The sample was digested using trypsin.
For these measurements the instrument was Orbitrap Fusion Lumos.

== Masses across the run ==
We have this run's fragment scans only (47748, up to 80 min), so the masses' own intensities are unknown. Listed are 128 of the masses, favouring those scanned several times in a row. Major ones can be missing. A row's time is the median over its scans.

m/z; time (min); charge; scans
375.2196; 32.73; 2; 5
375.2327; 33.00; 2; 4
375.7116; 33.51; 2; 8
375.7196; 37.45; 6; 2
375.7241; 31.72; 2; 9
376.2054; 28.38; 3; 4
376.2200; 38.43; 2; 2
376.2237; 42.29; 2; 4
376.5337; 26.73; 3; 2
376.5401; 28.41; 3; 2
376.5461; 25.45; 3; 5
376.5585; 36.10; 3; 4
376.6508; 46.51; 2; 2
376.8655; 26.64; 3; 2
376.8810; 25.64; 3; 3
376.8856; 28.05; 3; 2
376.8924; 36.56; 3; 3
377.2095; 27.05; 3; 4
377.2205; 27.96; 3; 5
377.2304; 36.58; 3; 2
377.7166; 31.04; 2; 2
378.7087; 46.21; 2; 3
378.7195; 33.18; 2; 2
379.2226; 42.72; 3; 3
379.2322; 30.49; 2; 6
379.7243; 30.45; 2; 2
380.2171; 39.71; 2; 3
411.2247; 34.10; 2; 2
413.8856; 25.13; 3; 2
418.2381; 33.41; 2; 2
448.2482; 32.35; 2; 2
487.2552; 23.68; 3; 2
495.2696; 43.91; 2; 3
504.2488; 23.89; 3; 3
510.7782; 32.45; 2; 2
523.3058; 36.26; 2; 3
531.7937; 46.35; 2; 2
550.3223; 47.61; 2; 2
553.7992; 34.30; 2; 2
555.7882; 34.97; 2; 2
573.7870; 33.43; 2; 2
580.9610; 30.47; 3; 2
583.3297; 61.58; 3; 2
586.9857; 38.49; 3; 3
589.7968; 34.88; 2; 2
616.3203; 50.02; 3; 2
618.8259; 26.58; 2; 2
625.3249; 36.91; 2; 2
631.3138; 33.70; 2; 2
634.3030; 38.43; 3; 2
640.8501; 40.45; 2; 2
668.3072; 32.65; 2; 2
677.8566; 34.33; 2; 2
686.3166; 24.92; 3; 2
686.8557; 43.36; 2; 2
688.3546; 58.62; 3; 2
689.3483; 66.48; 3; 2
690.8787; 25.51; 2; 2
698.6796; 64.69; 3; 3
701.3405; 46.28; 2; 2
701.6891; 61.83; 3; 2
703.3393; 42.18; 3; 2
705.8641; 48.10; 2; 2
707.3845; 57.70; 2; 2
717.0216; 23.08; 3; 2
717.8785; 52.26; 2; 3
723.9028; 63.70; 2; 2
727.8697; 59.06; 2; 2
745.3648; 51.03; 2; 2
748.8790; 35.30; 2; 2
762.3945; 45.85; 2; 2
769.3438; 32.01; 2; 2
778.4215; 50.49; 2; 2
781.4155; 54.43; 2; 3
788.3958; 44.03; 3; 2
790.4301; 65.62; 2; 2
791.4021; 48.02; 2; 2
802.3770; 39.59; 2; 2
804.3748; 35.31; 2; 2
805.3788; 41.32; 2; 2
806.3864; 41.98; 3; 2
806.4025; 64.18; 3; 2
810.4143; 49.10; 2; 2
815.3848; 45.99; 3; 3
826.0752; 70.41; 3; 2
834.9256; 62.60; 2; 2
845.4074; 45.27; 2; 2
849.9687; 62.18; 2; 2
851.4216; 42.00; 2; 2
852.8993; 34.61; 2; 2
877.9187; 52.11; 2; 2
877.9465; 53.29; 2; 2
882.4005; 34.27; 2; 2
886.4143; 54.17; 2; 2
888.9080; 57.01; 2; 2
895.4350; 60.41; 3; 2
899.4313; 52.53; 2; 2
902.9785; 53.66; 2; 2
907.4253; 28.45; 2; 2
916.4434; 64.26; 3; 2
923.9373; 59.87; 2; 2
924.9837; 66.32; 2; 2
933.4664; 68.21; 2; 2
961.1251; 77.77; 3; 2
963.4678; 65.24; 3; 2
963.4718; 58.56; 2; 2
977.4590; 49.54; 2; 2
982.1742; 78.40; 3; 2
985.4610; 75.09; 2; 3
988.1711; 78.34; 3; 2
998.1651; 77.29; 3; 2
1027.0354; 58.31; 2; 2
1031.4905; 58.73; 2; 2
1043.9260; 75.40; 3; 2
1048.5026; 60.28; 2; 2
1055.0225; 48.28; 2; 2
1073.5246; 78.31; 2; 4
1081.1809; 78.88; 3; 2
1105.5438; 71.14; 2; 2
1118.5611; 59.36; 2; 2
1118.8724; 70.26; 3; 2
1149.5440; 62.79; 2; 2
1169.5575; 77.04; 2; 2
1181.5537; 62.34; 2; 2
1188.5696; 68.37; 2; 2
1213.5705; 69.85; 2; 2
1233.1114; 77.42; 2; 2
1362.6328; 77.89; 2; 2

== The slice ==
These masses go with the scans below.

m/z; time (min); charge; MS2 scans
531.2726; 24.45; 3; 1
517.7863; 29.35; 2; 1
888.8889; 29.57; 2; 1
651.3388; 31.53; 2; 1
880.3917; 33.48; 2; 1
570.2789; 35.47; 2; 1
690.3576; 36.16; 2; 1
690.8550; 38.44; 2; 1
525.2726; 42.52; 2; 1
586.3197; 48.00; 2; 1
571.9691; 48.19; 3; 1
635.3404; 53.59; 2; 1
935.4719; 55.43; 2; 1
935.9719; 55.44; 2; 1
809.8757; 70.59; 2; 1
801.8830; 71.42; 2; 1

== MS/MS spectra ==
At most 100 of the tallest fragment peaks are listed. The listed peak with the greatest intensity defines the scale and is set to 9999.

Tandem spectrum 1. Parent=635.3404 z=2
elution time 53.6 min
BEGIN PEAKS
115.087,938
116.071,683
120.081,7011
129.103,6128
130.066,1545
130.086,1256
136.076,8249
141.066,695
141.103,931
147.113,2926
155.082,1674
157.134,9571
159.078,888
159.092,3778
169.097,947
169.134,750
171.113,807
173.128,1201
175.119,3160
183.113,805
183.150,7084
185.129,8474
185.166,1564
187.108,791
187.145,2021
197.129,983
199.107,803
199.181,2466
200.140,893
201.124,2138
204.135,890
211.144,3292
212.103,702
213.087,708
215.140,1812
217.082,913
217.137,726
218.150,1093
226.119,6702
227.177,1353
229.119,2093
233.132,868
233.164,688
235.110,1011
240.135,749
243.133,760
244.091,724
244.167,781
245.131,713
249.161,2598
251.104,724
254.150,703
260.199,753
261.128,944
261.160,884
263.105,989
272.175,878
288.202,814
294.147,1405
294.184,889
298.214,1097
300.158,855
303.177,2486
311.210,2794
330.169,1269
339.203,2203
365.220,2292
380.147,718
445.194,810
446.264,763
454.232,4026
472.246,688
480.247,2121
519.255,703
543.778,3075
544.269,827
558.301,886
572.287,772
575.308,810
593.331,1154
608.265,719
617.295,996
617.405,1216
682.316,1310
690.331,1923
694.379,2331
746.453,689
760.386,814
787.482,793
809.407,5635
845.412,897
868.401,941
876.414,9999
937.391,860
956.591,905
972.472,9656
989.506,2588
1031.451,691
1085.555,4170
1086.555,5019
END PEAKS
Peak labels:
y1 147.11
y2 218.15
y3 365.22
y4 480.25
y5 593.33
y6 694.38
y7 809.41
y8 972.47
y9 1085.56
b2 185.13
b3 298.21
y1-H2O 129.10
y1-NH3 130.09
y2-H2O 200.14
y2-NH3 201.12
a2 157.13
DTL internal 330.17
YDT internal 380.15
DTLD internal 445.19
imm(F) 120.08
imm(Y) 136.08
y9 M+1 1086.56
Likeliest peptide: ALIYDTLDFAK 99%

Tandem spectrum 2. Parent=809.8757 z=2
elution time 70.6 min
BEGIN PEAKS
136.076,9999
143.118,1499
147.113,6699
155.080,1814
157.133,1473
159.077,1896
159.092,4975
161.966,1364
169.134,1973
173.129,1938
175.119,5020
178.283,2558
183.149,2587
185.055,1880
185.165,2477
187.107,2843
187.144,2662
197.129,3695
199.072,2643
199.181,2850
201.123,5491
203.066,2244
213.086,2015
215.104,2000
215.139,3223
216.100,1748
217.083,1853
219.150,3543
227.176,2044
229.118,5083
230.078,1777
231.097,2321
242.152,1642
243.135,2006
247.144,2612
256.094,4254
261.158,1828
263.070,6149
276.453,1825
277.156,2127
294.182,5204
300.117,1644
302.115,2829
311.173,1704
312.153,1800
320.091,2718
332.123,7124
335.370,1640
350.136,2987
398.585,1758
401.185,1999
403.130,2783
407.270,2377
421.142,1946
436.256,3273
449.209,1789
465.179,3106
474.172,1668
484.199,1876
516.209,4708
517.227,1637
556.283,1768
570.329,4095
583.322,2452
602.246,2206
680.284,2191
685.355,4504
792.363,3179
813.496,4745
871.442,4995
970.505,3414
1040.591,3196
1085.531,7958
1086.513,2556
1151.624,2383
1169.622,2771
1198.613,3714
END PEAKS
Peak labels:
y1 147.11
y2 294.18
y3 407.27
y4 570.33
y5 685.36
y6 871.44
y7 970.51
y8 1085.53
y9 1198.61
b2 263.07
b3 320.09
b4 421.14
y2-NH3 277.16
b2-CH4SO 199.07
b3-CH4SO 256.09
b4-H2O 403.13
b5-H2O 516.21
DVW internal 401.19
WDY internal 465.18
imm(Y) 136.08
imm(W) 159.09
Likeliest peptide: M(ox)DGTLDVWDYLFK 99%

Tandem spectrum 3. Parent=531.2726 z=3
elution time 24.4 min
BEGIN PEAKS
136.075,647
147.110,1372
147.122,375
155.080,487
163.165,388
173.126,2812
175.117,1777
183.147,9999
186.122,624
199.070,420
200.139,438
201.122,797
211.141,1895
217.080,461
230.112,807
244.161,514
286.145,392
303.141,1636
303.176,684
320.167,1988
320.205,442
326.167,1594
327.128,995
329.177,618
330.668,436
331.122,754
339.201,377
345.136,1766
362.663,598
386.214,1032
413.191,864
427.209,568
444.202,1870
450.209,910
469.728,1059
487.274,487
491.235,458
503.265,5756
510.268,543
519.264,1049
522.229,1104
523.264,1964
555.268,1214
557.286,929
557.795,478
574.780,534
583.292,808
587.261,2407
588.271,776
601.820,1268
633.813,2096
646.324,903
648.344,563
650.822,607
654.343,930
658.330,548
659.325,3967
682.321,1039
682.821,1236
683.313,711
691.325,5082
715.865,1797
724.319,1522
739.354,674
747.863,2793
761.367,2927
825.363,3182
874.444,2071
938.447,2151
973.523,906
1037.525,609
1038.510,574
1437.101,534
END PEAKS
Peak labels:
y1 175.12
y2 303.18
y3 450.21
y4 587.26
y5 724.32
y5^2 362.66
y6 825.36
y6^2 413.19
y7 938.45
y7^2 469.73
y8 1037.53
y8^2 519.26
y9^2 583.29
y10^2 633.81
y11^2 691.33
y12^2 747.86
b2 211.14
b3 326.17
b4 427.21
b5 555.27
b6 654.34
b9^2 503.27
y2-NH3 286.15
y4-CH4SO 523.26
y5-CH4SO^2 330.67
y6-CH4SO 761.37
y8-CH4SO 973.52
y9-NH3^2 574.78
y11-CH4SO^2 659.33
y11-H2O^2 682.32
y11-NH3^2 682.82
y12-CH4SO^2 715.87
y12-NH3^2 739.35
a2 183.15
DT-H2O internal 199.07
DT internal 217.08
TQ internal 230.11
DTQ-H2O internal 327.13
TQV internal 329.18
DTQ internal 345.14
DTQV internal 444.20
Likeliest peptide: PIDTQVITHHM(ox)QR 90%

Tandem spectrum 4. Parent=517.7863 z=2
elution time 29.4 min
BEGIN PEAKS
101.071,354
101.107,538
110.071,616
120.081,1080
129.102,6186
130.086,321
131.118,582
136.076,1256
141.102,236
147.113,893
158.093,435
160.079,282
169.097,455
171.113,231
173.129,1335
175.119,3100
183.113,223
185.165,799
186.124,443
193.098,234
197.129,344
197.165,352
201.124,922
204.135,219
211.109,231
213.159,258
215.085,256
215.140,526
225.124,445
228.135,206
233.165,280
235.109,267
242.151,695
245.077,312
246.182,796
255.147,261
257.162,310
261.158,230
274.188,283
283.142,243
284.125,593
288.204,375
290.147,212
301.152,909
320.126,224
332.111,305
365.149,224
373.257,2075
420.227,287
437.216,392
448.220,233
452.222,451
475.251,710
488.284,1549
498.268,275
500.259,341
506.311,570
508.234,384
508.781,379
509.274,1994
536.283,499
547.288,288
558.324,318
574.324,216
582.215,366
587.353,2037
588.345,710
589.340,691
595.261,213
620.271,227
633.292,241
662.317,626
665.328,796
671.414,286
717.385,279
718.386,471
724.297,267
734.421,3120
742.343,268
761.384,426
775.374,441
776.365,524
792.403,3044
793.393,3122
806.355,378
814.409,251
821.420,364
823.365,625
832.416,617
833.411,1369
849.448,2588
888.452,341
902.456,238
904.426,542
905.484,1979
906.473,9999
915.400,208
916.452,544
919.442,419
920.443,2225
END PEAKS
Peak labels:
y1 175.12
y2 274.19
y3 373.26
y4 488.28
y5 587.35
y6 734.42
y7 849.45
y8 906.47
b2 186.12
b3 301.15
b4 448.22
b5 547.29
b6 662.32
b7 761.38
y1-NH3 158.09
y2-NH3 257.16
y7-NH3 832.42
b2-NH3 169.10
b3-H2O 283.14
b3-NH3 284.13
a1 101.11
a4 420.23
p-H2O^2 508.78
p-NH3^2 509.27
GN(deam)F internal 320.13
imm(F) 120.08
Likeliest peptide: KGN(deam)FVN(deam)VVR 99%

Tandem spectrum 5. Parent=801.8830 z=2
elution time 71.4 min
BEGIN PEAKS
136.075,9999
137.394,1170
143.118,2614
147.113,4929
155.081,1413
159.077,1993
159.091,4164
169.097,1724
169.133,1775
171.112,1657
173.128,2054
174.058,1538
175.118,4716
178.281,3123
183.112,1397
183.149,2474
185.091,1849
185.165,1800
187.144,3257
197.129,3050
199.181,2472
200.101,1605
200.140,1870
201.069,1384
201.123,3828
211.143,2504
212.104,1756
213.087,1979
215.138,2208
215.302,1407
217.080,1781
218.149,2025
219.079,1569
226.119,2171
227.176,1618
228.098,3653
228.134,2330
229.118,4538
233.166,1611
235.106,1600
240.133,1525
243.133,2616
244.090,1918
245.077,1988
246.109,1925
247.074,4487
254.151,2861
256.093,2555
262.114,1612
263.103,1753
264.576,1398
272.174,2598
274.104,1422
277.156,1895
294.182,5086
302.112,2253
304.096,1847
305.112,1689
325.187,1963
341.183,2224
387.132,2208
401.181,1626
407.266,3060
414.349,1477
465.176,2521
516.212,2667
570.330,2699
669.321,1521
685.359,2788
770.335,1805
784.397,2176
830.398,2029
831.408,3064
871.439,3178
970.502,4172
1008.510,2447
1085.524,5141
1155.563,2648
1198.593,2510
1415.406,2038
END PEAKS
Relative to scan 2, this peptide measures about 15.99 Da lighter. Shared peaks include scan 2's y1, y2, y3, y4, y5, y6, y7 and y8.
Peak labels:
y1 147.11
y2 294.18
y3 407.27
y4 570.33
y5 685.36
y6 871.44
y7 970.50
y8 1085.52
b2 247.07
b3 304.10
y2-NH3 277.16
b4-H2O 387.13
a2 219.08
DGT-H2O internal 256.09
DGT internal 274.10
DVW internal 401.18
WDY internal 465.18
DVWD internal 516.21
imm(Y) 136.08
imm(W) 159.09
Likeliest peptide: MDGTLDVWDYLFK 99%

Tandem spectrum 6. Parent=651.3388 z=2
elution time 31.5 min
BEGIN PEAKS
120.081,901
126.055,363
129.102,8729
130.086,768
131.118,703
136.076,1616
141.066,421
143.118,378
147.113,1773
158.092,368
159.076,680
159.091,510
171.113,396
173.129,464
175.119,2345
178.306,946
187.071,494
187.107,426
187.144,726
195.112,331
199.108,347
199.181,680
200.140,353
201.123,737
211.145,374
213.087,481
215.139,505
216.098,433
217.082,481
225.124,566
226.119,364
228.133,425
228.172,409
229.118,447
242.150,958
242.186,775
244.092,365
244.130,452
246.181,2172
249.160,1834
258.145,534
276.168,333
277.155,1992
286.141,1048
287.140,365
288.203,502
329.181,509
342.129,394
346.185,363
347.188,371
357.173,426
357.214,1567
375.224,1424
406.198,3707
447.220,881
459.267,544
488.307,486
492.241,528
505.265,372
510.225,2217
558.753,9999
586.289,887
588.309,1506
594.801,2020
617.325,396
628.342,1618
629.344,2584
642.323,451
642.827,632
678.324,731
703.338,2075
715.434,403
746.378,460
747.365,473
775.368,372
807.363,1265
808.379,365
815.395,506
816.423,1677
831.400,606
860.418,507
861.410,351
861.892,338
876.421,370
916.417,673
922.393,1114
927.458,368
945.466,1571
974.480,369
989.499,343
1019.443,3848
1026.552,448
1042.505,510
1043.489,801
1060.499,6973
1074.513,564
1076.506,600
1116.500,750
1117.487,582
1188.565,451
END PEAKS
Peak labels:
y1 175.12
y3 346.19
y4 459.27
y5 588.31
y6 703.34
y7 816.42
y8 945.47
y9 1060.50
y10 1188.57
y10^2 594.80
b2 242.19
b3 357.21
y1-NH3 158.09
y5-NH3^2 286.14
y8-H2O 927.46
y10-NH3^2 586.29
p-H2O^2 642.32
p-NH3^2 642.83
Likeliest peptide: LKN(deam)ELDELNGR 99%

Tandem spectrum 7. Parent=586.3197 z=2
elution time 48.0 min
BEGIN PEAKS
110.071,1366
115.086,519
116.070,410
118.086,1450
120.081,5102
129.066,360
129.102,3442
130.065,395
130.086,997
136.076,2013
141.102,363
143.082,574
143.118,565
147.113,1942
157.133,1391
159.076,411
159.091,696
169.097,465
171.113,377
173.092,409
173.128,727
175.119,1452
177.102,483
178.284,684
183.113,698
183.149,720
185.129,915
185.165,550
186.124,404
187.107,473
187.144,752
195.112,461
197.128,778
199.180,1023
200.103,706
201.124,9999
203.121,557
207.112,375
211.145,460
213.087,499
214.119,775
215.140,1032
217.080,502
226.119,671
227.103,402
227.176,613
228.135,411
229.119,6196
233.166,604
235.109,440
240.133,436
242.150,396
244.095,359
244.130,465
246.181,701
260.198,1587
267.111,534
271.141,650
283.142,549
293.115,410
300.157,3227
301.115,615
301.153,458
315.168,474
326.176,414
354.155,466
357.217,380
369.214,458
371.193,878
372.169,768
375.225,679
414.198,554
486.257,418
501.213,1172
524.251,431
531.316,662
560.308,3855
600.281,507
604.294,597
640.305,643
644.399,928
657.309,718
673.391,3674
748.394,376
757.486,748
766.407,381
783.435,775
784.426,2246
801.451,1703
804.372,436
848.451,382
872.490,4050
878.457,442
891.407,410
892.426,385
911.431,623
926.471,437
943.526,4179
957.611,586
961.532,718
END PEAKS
Peak labels:
y1 147.11
y2 260.20
y3 375.23
y5 560.31
y6 673.39
y7 801.45
y8 872.49
y9 943.53
b2 229.12
b3 300.16
b4 371.19
y1-H2O 129.10
y1-NH3 130.09
y3-H2O 357.22
y4-NH3 486.26
y7-H2O 783.44
y7-NH3 784.43
a2 201.12
AA-CO internal 115.09
AA internal 143.08
LG-CO internal 143.12
LA-CO internal 157.13
LG internal 171.11
LA internal 185.13
AQ internal 200.10
QL internal 242.15
QD internal 244.10
AAQ internal 271.14
GQD internal 301.12
LGQD internal 414.20
Likeliest peptide: DLAAQLGQDLK 99%

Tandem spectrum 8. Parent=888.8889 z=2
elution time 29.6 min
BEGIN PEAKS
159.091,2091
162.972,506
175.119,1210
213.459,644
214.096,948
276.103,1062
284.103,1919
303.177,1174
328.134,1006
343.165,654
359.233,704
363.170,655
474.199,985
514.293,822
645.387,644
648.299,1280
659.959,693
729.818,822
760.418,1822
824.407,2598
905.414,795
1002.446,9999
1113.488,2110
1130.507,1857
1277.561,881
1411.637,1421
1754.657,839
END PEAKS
Peak labels:
y1 175.12
y2 303.18
y5 648.30
y8 1002.45
y9 1130.51
y9-NH3 1113.49
y12-CH4SO 1411.64
y12-NH3^2 729.82
b2-NH3 284.10
M(ox)Q internal 276.10
PTM(ox)Q internal 474.20
imm(W) 159.09
Likeliest peptide: WNPTM(ox)QPQESEEQR picked at isotope +1 90%

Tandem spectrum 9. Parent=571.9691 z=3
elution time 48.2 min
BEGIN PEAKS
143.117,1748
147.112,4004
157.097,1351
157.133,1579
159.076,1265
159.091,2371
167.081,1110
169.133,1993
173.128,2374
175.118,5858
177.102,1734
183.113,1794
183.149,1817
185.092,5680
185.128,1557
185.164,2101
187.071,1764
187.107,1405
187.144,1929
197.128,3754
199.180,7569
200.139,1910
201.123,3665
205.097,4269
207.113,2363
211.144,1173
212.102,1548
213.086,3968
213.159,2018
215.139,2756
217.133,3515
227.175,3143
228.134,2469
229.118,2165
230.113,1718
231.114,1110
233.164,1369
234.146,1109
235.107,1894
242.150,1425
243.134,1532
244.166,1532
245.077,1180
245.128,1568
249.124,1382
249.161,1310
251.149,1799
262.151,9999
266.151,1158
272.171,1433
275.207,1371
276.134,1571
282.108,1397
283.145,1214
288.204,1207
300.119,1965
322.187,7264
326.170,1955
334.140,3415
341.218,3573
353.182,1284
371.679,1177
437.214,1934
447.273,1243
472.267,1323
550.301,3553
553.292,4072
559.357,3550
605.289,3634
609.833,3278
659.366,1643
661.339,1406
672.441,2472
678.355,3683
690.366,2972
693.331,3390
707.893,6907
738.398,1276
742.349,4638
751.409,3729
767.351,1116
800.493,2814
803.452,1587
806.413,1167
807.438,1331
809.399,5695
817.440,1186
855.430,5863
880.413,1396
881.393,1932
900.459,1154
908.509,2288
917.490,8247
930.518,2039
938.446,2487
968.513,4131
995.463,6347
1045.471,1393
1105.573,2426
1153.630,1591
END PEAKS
Peak labels:
y1 175.12
y2 262.15
y5 605.29
y6 742.35
y6^2 371.68
y7 855.43
y8 968.51
y9 1105.57
y9^2 553.29
y10^2 609.83
y11^2 659.37
y12^2 707.89
y12^3 472.27
y13^2 751.41
b2 213.09
b3 300.12
y4-NH3^2 230.11
b3-H2O 282.11
a2 185.09
PVLH internal 447.27
Likeliest peptide: DPSPVLHILHEVN(deam)SR 98%

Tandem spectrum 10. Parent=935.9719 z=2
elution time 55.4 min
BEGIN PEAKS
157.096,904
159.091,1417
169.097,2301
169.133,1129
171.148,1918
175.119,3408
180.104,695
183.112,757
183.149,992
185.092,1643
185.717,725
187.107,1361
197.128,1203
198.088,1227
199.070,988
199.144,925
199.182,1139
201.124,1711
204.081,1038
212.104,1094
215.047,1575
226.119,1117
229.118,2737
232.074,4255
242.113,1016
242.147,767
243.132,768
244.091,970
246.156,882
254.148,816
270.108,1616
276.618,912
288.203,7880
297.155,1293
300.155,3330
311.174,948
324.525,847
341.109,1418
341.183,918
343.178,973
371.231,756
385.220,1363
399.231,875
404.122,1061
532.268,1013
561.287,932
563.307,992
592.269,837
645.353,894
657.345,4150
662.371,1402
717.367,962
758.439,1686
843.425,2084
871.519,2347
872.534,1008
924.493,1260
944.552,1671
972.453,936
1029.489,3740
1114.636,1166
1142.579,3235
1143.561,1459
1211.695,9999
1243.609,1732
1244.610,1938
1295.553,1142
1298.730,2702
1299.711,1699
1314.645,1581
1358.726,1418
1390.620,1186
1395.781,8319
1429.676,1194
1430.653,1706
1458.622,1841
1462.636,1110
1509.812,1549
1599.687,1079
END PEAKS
Peak labels:
y1 175.12
y2 288.20
y4 532.27
y5 645.35
y6 758.44
y7 871.52
y10 1114.64
y11 1211.70
y12 1298.73
y13 1395.78
y14 1509.81
b2 232.07
y3-H2O 385.22
a2 204.08
SPG internal 242.11
PGSV internal 341.18
C(cam)EN internal 404.12
Likeliest peptide: AC(cam)ENPSPGSVILLEN(deam)LR picked at isotope +1 85% or other 15%

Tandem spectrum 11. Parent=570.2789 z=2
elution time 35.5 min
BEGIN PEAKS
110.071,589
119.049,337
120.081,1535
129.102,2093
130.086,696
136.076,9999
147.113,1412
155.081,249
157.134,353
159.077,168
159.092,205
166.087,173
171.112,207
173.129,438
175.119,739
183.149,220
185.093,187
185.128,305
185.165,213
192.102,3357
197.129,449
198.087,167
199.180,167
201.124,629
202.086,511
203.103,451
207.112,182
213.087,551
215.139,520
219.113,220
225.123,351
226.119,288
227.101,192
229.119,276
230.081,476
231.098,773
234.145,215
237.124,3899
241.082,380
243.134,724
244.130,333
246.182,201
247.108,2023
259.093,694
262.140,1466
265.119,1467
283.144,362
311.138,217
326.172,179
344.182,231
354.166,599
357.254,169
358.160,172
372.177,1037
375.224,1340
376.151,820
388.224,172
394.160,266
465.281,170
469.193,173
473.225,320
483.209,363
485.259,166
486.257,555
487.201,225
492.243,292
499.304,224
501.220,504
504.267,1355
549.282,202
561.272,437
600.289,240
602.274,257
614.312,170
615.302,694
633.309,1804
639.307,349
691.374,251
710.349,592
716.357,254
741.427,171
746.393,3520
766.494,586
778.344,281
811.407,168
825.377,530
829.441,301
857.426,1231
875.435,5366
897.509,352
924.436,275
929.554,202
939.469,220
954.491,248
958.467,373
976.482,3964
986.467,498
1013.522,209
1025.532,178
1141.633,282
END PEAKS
Peak labels:
y1 147.11
y2 262.14
y3 375.22
y4 504.27
y5 633.31
y6 746.39
y7 875.44
y8 976.48
b2 265.12
b3 394.16
y1-H2O 129.10
y1-NH3 130.09
y2-H2O 244.13
y4-H2O 486.26
y5-H2O 615.30
y7-H2O 857.43
y8-H2O 958.47
b2-H2O 247.11
b3-H2O 376.15
a2 237.12
p-H2O^2 561.27
LN(deam)-CO internal 201.12
TE-CO internal 203.10
TE-H2O internal 213.09
EL-CO internal 215.14
EL-H2O internal 225.12
LN(deam) internal 229.12
TE internal 231.10
EE-H2O internal 241.08
EL internal 243.13
EE internal 259.09
TEL-H2O internal 326.17
TEL internal 344.18
ELE-H2O internal 354.17
ELN(deam) internal 358.16
ELE internal 372.18
TELE internal 473.23
LEEL internal 485.26
EELN(deam) internal 487.20
ELEE internal 501.22
imm(Y) 136.08
Likeliest peptide: YTELEELN(deam)K 99%

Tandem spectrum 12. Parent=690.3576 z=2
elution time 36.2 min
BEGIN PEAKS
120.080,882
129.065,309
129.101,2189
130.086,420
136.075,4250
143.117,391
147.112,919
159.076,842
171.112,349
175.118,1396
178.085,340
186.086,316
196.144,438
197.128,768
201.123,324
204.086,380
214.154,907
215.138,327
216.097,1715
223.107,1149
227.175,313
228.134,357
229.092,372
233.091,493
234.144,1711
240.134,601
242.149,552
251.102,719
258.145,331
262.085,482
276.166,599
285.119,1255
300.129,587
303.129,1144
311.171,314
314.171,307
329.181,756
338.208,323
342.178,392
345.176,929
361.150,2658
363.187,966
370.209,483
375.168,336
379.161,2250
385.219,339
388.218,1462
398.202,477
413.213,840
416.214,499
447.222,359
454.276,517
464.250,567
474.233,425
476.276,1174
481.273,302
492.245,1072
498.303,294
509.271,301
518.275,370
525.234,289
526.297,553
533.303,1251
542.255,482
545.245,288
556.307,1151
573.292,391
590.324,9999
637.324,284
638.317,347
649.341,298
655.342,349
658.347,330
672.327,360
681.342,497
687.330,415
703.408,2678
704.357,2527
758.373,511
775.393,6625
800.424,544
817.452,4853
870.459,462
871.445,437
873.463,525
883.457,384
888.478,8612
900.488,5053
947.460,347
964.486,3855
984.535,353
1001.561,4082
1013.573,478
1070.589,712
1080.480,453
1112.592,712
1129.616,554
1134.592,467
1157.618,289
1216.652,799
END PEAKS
Peak labels:
y1 147.11
y2 234.14
y3 363.19
y4 476.28
y6 704.36
y7 775.39
y8 888.48
y9 1001.56
y10 1129.62
y11 1216.65
b2 251.10
b3 379.16
b4 492.25
y1-H2O 129.10
y1-NH3 130.09
y3-H2O 345.18
y5-NH3 573.29
y6-NH3 687.33
y7-NH3 758.37
y8-H2O 870.46
y8-NH3 871.45
y9-NH3 984.54
y10-NH3 1112.59
y10-H2O^2 556.31
b2-H2O 233.09
b3-H2O 361.15
b4-H2O 474.23
a2 223.11
a4 464.25
AN internal 186.09
QI-CO internal 214.15
SQ internal 216.10
IL internal 227.18
NL internal 228.13
NN internal 229.09
QI internal 242.15
ANN internal 300.13
SQI-H2O internal 311.17
SQI internal 329.18
NNL internal 342.18
LANN internal 413.21
imm(Y) 136.08
Likeliest peptide: YSQILANNLESK 90%

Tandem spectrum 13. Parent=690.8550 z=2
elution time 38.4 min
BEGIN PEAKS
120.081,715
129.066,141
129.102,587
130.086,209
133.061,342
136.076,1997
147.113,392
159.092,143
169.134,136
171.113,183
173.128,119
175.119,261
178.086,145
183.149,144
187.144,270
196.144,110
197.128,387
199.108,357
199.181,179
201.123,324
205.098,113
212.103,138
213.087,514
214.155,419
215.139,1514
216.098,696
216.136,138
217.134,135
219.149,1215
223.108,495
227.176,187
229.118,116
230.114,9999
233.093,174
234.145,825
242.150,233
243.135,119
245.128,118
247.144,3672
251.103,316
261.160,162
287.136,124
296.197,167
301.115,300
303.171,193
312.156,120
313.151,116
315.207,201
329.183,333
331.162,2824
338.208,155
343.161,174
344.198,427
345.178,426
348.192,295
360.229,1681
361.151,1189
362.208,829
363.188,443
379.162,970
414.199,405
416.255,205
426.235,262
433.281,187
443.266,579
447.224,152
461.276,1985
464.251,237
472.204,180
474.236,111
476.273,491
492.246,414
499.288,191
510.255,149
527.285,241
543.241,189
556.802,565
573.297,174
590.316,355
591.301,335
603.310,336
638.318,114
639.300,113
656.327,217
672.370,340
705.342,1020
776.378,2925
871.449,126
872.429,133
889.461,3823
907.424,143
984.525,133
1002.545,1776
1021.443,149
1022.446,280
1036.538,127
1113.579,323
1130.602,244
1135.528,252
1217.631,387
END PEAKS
Against scan 12, the neutral mass is about 0.99 Da heavier. Recurring here: scan 12's b2, b3, b4, y1, y2, y3 and y4. Shifted by that mass: that scan's y6 to 705.34, y7 to 776.38, y8 to 889.46, y9 to 1002.55, y10 to 1130.60.
Peak labels:
y1 147.11
y2 234.15
y3 363.19
y4 476.27
y5 590.32
y6 705.34
y7 776.38
y8 889.46
y9 1002.55
y10 1130.60
y11 1217.63
b2 251.10
b3 379.16
b4 492.25
y1-H2O 129.10
y1-NH3 130.09
y2-H2O 216.14
y3-H2O 345.18
y8-H2O 871.45
y8-NH3 872.43
y10-NH3 1113.58
y10-H2O^2 556.80
b2-H2O 233.09
b3-H2O 361.15
b4-H2O 474.24
a2 223.11
a4 464.25
AN(deam)N internal 301.12
SQI internal 329.18
N(deam)NL internal 343.16
LAN(deam)N internal 414.20
N(deam)NLE internal 472.20
imm(Y) 136.08
Likeliest peptide: YSQILAN(deam)NLESK 70% or YSQILANN(deam)LESK 30%

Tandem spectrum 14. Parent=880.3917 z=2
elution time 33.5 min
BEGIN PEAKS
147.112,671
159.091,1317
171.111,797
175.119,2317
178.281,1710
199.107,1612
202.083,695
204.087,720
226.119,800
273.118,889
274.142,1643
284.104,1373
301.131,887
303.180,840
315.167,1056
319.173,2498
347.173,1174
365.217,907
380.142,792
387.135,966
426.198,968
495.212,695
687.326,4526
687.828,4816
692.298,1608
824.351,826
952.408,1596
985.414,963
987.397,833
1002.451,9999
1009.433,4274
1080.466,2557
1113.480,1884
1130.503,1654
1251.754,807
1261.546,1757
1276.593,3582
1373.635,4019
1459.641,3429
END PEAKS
Peak labels:
y1 175.12
y2 303.18
y8 1002.45
y9 1130.50
y10 1261.55
y12 1459.64
b2 301.13
y8-NH3 985.41
y9-NH3 1113.48
b2-NH3 284.10
imm(W) 159.09
Likeliest peptide: WNPTMQPQESEEQR 90%

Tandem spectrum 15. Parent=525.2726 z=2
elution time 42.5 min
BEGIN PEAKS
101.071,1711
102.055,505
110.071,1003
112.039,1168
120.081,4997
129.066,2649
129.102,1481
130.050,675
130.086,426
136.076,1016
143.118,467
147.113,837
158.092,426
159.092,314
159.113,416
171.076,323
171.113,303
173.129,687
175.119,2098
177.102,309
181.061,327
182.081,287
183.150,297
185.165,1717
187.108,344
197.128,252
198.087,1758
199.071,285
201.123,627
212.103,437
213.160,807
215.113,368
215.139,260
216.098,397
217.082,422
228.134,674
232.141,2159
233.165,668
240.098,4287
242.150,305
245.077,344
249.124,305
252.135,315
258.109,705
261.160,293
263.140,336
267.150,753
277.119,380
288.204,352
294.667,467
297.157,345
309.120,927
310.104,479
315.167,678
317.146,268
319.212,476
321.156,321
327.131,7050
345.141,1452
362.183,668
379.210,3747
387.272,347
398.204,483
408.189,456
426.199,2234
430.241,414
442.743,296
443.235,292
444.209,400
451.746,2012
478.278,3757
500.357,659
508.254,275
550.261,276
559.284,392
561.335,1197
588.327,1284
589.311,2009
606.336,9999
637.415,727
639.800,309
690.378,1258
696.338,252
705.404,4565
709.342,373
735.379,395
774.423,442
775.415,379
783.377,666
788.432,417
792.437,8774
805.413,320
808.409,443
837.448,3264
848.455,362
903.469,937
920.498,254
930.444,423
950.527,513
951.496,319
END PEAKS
Peak labels:
y1 175.12
y2 232.14
y3 379.21
y4 478.28
y5 606.34
y6 705.40
y7 792.44
y8 920.50
b1 130.05
b2 258.11
b3 345.14
b4 444.21
y1-NH3 158.09
y2-NH3 215.11
y3-NH3 362.18
y5-NH3 589.31
y7-H2O 774.42
y7-NH3 775.42
y8-NH3 903.47
y8-H2O^2 451.75
b2-H2O 240.10
b3-H2O 327.13
b4-H2O 426.20
a1 102.06
a3 317.15
SV-CO internal 159.11
SV internal 187.11
QS-H2O internal 198.09
QS internal 216.10
VQ internal 228.13
QSV-H2O internal 297.16
QSV internal 315.17
imm(Q) 101.07
imm(F) 120.08
Likeliest peptide: (ac)-SQSVQVFGR 99%

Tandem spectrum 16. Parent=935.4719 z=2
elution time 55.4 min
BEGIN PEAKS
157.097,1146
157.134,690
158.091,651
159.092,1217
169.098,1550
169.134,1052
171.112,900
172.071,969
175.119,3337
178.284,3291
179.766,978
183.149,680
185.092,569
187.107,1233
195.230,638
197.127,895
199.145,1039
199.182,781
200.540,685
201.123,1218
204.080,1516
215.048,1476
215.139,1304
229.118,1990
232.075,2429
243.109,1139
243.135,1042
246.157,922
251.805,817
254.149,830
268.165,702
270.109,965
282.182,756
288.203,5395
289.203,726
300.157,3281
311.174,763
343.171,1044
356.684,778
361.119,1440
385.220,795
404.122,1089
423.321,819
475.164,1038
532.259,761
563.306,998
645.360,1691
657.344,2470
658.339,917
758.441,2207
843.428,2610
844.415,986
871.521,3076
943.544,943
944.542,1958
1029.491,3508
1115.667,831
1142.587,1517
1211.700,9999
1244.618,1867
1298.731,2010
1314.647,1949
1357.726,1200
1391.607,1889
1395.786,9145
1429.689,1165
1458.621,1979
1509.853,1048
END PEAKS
Peak labels:
y1 175.12
y2 288.20
y5 645.36
y6 758.44
y7 871.52
y11 1211.70
y12 1298.73
y13 1395.79
b2 232.08
b3 361.12
b4 475.16
y1-NH3 158.09
y3-H2O 385.22
a2 204.08
C(cam)EN internal 404.12
Likeliest peptide: AC(cam)ENPSPGSVILLEN(deam)LR 98%

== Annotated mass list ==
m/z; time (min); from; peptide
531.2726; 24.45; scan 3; PIDTQVITHHM(ox)QR
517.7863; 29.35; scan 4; KGN(deam)FVN(deam)VVR
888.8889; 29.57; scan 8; WNPTM(ox)QPQESEEQR picked at isotope +1
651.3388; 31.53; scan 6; LKN(deam)ELDELNGR
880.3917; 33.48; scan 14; WNPTMQPQESEEQR
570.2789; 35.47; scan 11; YTELEELN(deam)K
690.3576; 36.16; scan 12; YSQILANNLESK
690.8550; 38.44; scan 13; YSQILAN(deam)NLESK (site uncertain)
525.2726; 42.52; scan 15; (ac)-SQSVQVFGR
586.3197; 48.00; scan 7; DLAAQLGQDLK
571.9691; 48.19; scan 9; DPSPVLHILHEVN(deam)SR
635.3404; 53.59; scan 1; ALIYDTLDFAK
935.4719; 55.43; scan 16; AC(cam)ENPSPGSVILLEN(deam)LR
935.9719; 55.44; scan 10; AC(cam)ENPSPGSVILLEN(deam)LR picked at isotope +1
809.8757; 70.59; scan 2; M(ox)DGTLDVWDYLFK
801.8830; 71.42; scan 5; MDGTLDVWDYLFK